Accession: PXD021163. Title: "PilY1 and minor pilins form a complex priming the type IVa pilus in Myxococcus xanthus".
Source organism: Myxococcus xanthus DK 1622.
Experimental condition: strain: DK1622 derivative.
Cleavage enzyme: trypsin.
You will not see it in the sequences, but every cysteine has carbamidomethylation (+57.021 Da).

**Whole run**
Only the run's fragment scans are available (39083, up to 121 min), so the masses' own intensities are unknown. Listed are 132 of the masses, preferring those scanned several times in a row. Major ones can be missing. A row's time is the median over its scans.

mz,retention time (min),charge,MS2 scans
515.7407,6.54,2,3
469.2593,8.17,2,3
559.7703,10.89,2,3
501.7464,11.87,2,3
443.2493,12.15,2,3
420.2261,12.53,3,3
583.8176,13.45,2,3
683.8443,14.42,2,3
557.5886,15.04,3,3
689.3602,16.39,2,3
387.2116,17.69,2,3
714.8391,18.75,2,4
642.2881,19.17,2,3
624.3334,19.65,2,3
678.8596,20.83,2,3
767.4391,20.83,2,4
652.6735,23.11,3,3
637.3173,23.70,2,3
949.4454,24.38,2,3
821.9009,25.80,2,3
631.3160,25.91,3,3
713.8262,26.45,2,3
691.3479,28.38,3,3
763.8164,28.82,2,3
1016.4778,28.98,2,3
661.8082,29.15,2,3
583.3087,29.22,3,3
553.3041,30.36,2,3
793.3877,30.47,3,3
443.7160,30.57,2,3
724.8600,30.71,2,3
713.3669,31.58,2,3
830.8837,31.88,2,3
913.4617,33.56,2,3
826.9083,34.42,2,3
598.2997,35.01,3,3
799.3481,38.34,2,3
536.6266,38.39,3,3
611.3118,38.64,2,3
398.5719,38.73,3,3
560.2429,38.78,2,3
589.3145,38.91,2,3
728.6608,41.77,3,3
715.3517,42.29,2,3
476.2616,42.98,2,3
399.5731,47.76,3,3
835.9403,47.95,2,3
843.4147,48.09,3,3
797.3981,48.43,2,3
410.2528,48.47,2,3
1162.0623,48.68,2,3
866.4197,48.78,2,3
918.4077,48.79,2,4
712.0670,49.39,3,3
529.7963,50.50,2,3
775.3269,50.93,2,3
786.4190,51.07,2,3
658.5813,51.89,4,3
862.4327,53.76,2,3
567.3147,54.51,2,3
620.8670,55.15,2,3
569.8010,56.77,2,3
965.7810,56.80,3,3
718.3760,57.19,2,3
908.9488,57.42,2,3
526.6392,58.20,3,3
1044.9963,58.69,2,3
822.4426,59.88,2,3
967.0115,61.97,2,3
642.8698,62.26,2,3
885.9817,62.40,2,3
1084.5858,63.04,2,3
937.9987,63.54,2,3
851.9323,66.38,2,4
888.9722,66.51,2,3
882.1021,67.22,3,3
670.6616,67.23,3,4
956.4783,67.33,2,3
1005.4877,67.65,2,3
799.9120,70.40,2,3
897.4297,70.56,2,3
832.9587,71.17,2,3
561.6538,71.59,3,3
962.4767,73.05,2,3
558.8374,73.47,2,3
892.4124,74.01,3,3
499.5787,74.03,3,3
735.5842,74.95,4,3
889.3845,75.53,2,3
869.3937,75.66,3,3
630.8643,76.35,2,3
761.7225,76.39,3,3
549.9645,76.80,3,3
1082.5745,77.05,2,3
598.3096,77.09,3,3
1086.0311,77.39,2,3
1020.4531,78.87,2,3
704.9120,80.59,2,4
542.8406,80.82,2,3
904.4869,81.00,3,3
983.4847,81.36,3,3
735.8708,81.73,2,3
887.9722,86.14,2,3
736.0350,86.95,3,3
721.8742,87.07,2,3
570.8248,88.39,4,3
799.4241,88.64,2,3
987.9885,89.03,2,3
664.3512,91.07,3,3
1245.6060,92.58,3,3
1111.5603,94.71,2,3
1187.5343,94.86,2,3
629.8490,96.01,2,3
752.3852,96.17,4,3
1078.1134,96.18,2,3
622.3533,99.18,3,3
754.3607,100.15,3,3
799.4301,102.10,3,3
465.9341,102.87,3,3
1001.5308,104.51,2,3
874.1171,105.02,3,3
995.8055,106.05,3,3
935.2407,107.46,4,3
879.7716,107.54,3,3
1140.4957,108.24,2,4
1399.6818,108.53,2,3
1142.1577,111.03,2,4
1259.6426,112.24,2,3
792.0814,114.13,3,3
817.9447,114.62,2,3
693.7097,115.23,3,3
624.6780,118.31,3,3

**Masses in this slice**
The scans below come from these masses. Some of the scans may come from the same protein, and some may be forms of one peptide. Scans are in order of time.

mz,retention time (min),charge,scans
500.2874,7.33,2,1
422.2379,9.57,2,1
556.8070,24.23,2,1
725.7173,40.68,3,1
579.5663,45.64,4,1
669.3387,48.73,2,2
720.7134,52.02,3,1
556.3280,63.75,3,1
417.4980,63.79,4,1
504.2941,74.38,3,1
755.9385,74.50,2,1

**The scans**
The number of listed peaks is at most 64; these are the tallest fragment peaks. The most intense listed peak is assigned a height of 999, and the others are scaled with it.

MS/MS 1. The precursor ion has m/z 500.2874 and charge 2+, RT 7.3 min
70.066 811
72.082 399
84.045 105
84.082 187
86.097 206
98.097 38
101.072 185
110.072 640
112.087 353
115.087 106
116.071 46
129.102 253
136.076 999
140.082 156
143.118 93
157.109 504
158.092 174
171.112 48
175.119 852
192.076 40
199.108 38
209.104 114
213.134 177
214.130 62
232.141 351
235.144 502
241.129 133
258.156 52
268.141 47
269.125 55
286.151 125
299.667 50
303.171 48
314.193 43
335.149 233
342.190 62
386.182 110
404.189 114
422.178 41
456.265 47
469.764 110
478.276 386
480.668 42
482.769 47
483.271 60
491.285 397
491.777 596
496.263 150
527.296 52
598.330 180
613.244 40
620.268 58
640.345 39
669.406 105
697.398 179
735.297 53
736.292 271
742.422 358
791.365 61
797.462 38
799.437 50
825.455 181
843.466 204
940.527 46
Annotation:
175.119,y1
742.422,y7
843.466,y8
258.156,b2
456.265,b4
527.296,b5
598.330,b6
299.667,b6^2
697.398,b7
825.455,b8
157.109,y1-H2O
158.092,y1-NH3
286.151,y2-NH3
241.129,b2-NH3
669.406,a7
797.462,a8
491.285,precursor-H2O^2
491.777,precursor-NH3^2
70.066,Imm-P
72.082,Imm-V
84.045,Imm-Q-NH3
101.072,Imm-Q
112.087,Imm-R-NH3
Peptide call: RTPTAAVQR
Match confidence: high

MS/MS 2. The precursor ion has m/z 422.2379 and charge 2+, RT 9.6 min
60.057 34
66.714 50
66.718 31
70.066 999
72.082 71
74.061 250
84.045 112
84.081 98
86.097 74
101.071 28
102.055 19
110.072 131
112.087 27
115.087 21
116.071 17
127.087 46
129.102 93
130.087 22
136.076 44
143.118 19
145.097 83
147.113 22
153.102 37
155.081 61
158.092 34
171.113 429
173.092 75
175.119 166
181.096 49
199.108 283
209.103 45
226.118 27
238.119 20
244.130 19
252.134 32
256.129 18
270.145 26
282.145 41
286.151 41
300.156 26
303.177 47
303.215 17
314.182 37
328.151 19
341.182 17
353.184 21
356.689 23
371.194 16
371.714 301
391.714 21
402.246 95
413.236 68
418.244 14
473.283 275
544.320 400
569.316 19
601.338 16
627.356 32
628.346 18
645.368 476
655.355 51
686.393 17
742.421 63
Against scan 1, the neutral mass is about 156.10 Da lighter. Shared peaks include scan 1's y1 and y7. Moved by the same mass: scan 1's b5 to 371.194 (b4 here).
Annotation:
175.119,y1
303.177,y2
402.246,y3
473.283,y4
544.320,y5
645.368,y6
742.421,y7
371.714,y7^2
199.108,b2
300.156,b3
371.194,b4
158.092,y1-NH3
286.151,y2-NH3
627.356,y6-H2O
628.346,y6-NH3
314.182,y6-H2O^2
181.096,b2-H2O
282.145,b3-H2O
353.184,b4-H2O
74.061,a1
171.113,a2
413.236,precursor-H2O^2
145.097,internal TA-CO
155.081,internal TA-H2O
173.092,internal TA
226.118,internal TAA-H2O
244.130,internal TAA
252.134,internal PTA-H2O
270.145,internal PTA
341.182,internal PTAA
70.066,Imm-P
72.082,Imm-V
84.045,Imm-Q-NH3
101.071,Imm-Q
112.087,Imm-R-NH3
Peptide call: TPTAAVQR
Match confidence: high

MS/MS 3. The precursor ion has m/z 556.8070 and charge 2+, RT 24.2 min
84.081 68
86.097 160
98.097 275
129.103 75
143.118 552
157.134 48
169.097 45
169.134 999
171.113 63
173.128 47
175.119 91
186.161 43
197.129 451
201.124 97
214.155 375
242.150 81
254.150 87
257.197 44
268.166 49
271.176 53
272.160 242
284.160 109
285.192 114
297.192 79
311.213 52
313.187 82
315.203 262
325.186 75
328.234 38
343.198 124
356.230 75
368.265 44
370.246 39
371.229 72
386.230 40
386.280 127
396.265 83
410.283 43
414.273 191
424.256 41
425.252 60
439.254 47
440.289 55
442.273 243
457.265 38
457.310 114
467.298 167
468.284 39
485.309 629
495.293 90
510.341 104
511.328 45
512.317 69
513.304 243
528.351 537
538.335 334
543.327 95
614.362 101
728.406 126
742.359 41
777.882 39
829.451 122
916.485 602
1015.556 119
Annotation:
175.119,y1
442.273,y4
543.327,y5
614.362,y6
728.406,y7
829.451,y8
916.485,y9
1015.556,y10
197.129,b2
284.160,b3
425.252,y4-NH3
169.134,a2
268.166,internal PLG
86.097,Imm-L/I
Peptide call: PVSTNATPLGR
Match confidence: high

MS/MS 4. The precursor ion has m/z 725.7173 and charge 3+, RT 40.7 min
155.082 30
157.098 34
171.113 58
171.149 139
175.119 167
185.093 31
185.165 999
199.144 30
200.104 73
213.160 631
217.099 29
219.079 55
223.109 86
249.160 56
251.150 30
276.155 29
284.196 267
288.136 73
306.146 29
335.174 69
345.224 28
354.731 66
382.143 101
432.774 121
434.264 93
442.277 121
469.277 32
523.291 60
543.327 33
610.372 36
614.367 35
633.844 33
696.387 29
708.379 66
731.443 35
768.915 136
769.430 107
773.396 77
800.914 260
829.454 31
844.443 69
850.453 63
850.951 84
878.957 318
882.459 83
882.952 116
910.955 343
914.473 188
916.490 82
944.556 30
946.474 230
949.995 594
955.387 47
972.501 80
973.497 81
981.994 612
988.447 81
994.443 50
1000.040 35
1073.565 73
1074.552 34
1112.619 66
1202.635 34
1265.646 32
Relative to scan 3, this peptide measures about 1062.53 Da heavier. Recurring here: scan 3's y1, y4, y5, y6, y8 and y9.
Annotation:
175.119,y1
345.224,y3
442.277,y4
543.327,y5
614.367,y6
829.454,y8
916.490,y9
1112.619,y11
708.379,y13^2
800.914,y15^2
882.459,y16^2
910.955,y17^2
946.474,y18^2
981.994,y19^2
213.160,b2
284.196,b3
972.501,b19^2
768.915,y15-CH4SO^2
850.453,y16-CH4SO^2
878.957,y17-CH4SO^2
914.473,y18-CH4SO^2
949.995,y19-CH4SO^2
973.497,y19-NH3^2
185.165,a2
171.113,internal VA
200.104,internal AAG
850.951,y16-CH4SO^2 iso1
Peptide call: LVAAGYGQM(+15.99)RPVSTNATPLGR
Match confidence: high

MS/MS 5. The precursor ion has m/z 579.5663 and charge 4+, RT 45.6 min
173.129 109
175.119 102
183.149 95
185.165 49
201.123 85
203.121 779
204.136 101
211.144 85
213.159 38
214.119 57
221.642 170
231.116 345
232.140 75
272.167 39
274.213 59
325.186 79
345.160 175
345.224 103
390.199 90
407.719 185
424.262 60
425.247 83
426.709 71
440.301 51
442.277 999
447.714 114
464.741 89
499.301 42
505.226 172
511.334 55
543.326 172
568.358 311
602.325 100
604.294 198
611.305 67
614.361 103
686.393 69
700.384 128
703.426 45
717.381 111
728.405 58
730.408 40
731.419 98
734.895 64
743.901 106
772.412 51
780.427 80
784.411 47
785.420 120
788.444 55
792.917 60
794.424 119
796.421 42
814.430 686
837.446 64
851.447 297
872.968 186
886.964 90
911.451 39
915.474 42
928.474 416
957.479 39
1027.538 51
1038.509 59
Relative to scan 3, the neutral mass is about 1202.64 Da heavier. The peaks in common include scan 3's y1, y4, y5, y6 and y7.
Annotation:
175.119,y1
232.140,y2
345.224,y3
442.277,y4
221.642,y4^2
543.326,y5
272.167,y5^2
614.361,y6
728.405,y7
792.917,y15^2
440.301,b4
511.334,b5
568.358,b6
731.419,b7
788.444,b8
602.325,b11^2
700.384,b13^2
743.901,b14^2
794.424,b15^2
851.447,b16^2
886.964,b17^2
425.247,y4-NH3
784.411,y15-NH3^2
734.895,b14-H2O^2
785.420,b15-H2O^2
703.426,a7
183.149,internal PL-CO
185.165,internal LV-CO
211.144,internal PL
213.159,internal LV
Peptide call: RLVAAGYGQMRPVSTNATPLGR
Match confidence: high

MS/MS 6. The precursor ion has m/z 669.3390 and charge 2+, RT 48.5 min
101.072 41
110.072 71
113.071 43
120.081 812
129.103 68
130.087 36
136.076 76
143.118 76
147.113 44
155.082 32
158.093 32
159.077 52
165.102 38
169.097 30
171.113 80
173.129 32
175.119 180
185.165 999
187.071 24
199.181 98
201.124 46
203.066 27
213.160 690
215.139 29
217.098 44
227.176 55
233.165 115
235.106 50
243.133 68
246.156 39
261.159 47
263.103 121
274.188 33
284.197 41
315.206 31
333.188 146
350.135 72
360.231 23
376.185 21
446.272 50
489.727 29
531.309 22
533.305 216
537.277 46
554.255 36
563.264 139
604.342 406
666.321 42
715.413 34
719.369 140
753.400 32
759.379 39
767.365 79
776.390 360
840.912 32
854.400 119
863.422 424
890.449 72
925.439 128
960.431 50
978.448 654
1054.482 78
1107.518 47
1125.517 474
Annotation:
175.119,y1
246.156,y2
333.188,y3
446.272,y4
533.305,y5
604.342,y6
719.369,y7
776.390,y8
863.422,y9
978.448,y10
489.727,y10^2
1125.517,y11
563.264,y11^2
213.160,b2
360.231,b3
158.093,y1-NH3
960.431,y10-H2O
554.255,y11-H2O^2
185.165,a2
159.077,internal AS
173.129,internal SI-CO
187.071,internal DA
201.124,internal SI
203.066,internal DS
233.165,internal LF-CO
235.106,internal FD-CO
261.159,internal LF
263.103,internal FD
350.135,internal FDS
376.185,internal LFD
120.081,Imm-F
Peptide call: VLFDSGDASISAR
Match confidence: high

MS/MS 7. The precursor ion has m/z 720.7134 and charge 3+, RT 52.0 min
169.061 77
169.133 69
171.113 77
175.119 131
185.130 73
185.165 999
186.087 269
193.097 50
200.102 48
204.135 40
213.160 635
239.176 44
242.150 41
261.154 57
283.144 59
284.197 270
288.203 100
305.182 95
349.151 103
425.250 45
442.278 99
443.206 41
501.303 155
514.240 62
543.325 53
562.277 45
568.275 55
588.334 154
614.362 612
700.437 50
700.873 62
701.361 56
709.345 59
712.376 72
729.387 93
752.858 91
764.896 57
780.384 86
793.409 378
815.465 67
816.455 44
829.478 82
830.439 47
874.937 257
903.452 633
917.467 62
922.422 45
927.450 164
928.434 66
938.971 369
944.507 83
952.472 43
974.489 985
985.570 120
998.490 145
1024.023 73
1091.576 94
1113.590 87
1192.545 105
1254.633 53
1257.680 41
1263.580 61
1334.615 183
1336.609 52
Against scan 4, the neutral mass is about 15.01 Da lighter. Shared peaks include that scan's b2, b3, y1, y4, y5 and y6. Moved by the same mass, divided by the ion's charge: scan 4's y13^2 to 700.873, y15^2 to 793.409, y16^2 to 874.937, y17^2 to 903.452, y18^2 to 938.971.
Annotation:
175.119,y1
442.278,y4
543.325,y5
614.362,y6
729.387,y7
830.439,y8
917.467,y9
1113.590,y11
700.873,y13^2
764.896,y14^2
793.409,y15^2
874.937,y16^2
903.452,y17^2
938.971,y18^2
974.489,y19^2
1024.023,y20^2
213.160,b2
284.197,b3
425.250,y4-NH3
185.165,a2
171.113,internal VA
186.087,internal GQ
200.102,internal AAG
242.150,internal VAA
349.151,internal YGQ
Peptide call: LVAAGYGQMRPVSTN(+0.98)ATPLGR
Match confidence: high

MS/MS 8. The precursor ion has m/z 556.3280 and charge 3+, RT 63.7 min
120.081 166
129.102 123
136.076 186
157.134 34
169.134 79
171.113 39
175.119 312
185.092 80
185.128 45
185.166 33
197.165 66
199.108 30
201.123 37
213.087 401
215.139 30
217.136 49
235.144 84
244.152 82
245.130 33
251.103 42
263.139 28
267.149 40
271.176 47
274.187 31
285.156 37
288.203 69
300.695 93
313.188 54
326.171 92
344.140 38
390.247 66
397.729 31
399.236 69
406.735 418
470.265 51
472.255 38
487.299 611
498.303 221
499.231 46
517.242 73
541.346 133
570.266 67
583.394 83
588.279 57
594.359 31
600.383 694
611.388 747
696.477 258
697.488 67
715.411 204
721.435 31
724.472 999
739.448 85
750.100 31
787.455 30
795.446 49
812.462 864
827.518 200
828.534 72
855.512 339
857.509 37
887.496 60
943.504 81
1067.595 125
Annotation:
175.119,y1
390.247,y3
487.299,y4
244.152,y4^2
600.383,y5
300.695,y5^2
715.411,y6
812.462,y7
406.735,y7^2
943.504,y8
472.255,y8^2
399.236,b3
498.303,b4
611.388,b5
724.472,b6
855.512,b7
1067.595,b9
397.729,y7-H2O^2
594.359,b5-NH3
583.394,a5
696.477,a6
827.518,a7
185.092,internal PS
213.087,internal PD
217.136,internal LM-CO
245.130,internal LM
313.188,internal PSK
326.171,internal PDL
Peptide call: RIEVLLMPDLPSKR
Match confidence: high

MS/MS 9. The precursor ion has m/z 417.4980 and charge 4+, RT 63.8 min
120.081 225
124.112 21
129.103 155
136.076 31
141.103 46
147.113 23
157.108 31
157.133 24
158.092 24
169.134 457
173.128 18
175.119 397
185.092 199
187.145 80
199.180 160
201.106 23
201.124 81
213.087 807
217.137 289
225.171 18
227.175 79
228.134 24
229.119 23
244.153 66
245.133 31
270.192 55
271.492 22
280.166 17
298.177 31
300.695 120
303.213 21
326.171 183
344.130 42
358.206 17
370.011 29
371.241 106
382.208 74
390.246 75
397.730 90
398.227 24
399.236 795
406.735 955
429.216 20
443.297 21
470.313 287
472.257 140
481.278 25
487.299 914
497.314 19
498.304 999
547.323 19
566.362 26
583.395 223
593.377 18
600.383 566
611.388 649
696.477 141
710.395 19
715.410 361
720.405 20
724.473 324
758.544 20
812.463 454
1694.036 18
The same neutral mass as scan 8, at another charge and at about the same time. Shared peaks include scan 8's y4, y4^2, y5, y5^2, y6, y7, y7^2 and y8^2.
Annotation:
175.119,y1
303.213,y2
390.246,y3
487.299,y4
244.153,y4^2
600.383,y5
300.695,y5^2
715.410,y6
358.206,y6^2
812.463,y7
406.735,y7^2
271.492,y7^3
472.257,y8^2
270.192,b2
399.236,b3
498.304,b4
611.388,b5
724.473,b6
157.108,y1-H2O
158.092,y1-NH3
397.730,y7-H2O^2
382.208,b3-NH3
481.278,b4-NH3
593.377,b5-H2O
371.241,a3
583.395,a5
696.477,a6
185.092,internal PS
199.180,internal LL-CO
201.124,internal EV-CO
213.087,internal PD
217.137,internal LM-CO
227.175,internal LL
229.119,internal EV
245.133,internal LM
280.166,internal LPS-H2O
298.177,internal LPS
326.171,internal PDL
344.130,internal MPD
Peptide call: RIEVLLMPDLPSKR
Match confidence: high

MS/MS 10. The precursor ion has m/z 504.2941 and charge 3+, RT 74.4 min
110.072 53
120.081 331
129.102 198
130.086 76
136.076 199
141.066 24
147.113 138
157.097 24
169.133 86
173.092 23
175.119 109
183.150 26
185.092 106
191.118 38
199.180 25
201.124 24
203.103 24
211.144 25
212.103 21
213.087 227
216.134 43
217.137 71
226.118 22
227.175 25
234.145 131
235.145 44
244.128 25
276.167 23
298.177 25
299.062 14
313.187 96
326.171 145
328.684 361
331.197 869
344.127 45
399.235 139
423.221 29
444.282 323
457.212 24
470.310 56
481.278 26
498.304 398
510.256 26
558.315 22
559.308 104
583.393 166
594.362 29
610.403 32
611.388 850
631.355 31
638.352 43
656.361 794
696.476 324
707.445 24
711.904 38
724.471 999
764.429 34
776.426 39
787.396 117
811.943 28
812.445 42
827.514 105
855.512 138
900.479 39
Relative to scan 8, this peptide measures about 156.10 Da lighter. Recurring here: that scan's b3, b4, b5, b6 and b7. Moved by the same mass: scan 8's y3 to 234.145 (y2 here), y4 to 331.197 (y3 here), y5 to 444.282 (y4 here), y6 to 559.308 (y5 here), y7 to 656.361 (y6 here).
Annotation:
147.113,y1
234.145,y2
331.197,y3
444.282,y4
559.308,y5
656.361,y6
328.684,y6^2
787.396,y7
900.479,y8
399.235,b3
498.304,b4
611.388,b5
724.471,b6
855.512,b7
129.102,y1-H2O
130.086,y1-NH3
216.134,y2-H2O
313.187,y3-H2O
157.097,y3-H2O^2
638.352,y6-H2O
191.118,b3-H2O^2
481.278,b4-NH3
594.362,b5-NH3
707.445,b6-NH3
470.310,a4
583.393,a5
696.476,a6
827.514,a7
183.150,internal LP-CO
185.092,internal PS
199.180,internal LL-CO
211.144,internal LP
213.087,internal PD
227.175,internal LL
298.177,internal LPS
326.171,internal PDL
344.127,internal MPD
423.221,internal PDLP
457.212,internal LMPD
510.256,internal PDLPS
Peptide call: RIEVLLMPDLPSK
Match confidence: high

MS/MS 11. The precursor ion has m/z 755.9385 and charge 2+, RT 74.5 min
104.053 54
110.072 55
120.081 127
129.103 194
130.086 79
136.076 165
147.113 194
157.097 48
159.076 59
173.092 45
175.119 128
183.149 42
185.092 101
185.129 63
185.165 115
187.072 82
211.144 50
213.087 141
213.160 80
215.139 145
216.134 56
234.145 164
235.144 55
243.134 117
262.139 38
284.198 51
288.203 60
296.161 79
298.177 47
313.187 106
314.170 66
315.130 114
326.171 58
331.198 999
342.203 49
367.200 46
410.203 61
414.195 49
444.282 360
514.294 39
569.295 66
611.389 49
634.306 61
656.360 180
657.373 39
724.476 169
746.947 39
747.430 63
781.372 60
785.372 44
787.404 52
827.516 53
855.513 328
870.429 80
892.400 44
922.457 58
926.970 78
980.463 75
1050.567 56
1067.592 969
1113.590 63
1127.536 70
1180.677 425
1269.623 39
Same neutral mass as scan 10, in a different charge state and at about the same time. The peaks in common include that scan's b6, b7, y1, y2, y3, y4, y6 and y7.
Annotation:
147.113,y1
234.145,y2
331.198,y3
444.282,y4
656.360,y6
787.404,y7
611.389,b5
724.476,b6
855.513,b7
1067.592,b9
1180.677,b10
129.103,y1-H2O
130.086,y1-NH3
216.134,y2-H2O
313.187,y3-H2O
314.170,y3-NH3
1050.567,b9-NH3
827.516,a7
747.430,precursor-NH3^2
157.097,internal PS-CO
183.149,internal LP-CO
185.092,internal PS
185.165,internal VL-CO
211.144,internal LP
213.087,internal PD
213.160,internal VL
215.139,internal IE-CO
243.134,internal IE
298.177,internal LPS
326.171,internal PDL
342.203,internal IEV
104.053,Imm-M
Peptide call: RIEVLLMPDLPSK
Match confidence: high

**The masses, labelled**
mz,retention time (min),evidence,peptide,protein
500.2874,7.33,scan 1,RTPTAAVQR,Chemotaxis MotB protein (Q1CWS3)
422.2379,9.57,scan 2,TPTAAVQR,Chemotaxis MotB protein (Q1CWS3)
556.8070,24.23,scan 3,PVSTNATPLGR,Chemotaxis MotB protein (Q1CWS3)
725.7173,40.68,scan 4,LVAAGYGQM(+15.99)RPVSTNATPLGR,Chemotaxis MotB protein (Q1CWS3)
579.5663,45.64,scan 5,RLVAAGYGQMRPVSTNATPLGR,Chemotaxis MotB protein (Q1CWS3)
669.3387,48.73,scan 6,VLFDSGDASISAR,Chemotaxis MotB protein (Q1CWS3)
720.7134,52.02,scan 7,LVAAGYGQMRPVSTN(+0.98)ATPLGR,Chemotaxis MotB protein (Q1CWS3)
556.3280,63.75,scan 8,RIEVLLMPDLPSKR,Chemotaxis MotB protein (Q1CWS3)
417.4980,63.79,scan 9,RIEVLLMPDLPSKR,Chemotaxis MotB protein (Q1CWS3)
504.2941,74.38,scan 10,RIEVLLMPDLPSK,Chemotaxis MotB protein (Q1CWS3)
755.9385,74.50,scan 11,RIEVLLMPDLPSK,Chemotaxis MotB protein (Q1CWS3)

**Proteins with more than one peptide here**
- Scans 1, 2, 3, 4, 5, 6, 7, 8, 9, 10 and 11: 8 peptides of Chemotaxis MotB protein (MXAN_7037, Q1CWS3). These scans cover residues 150-162, 229-250 and 255-276 of its 295 residues.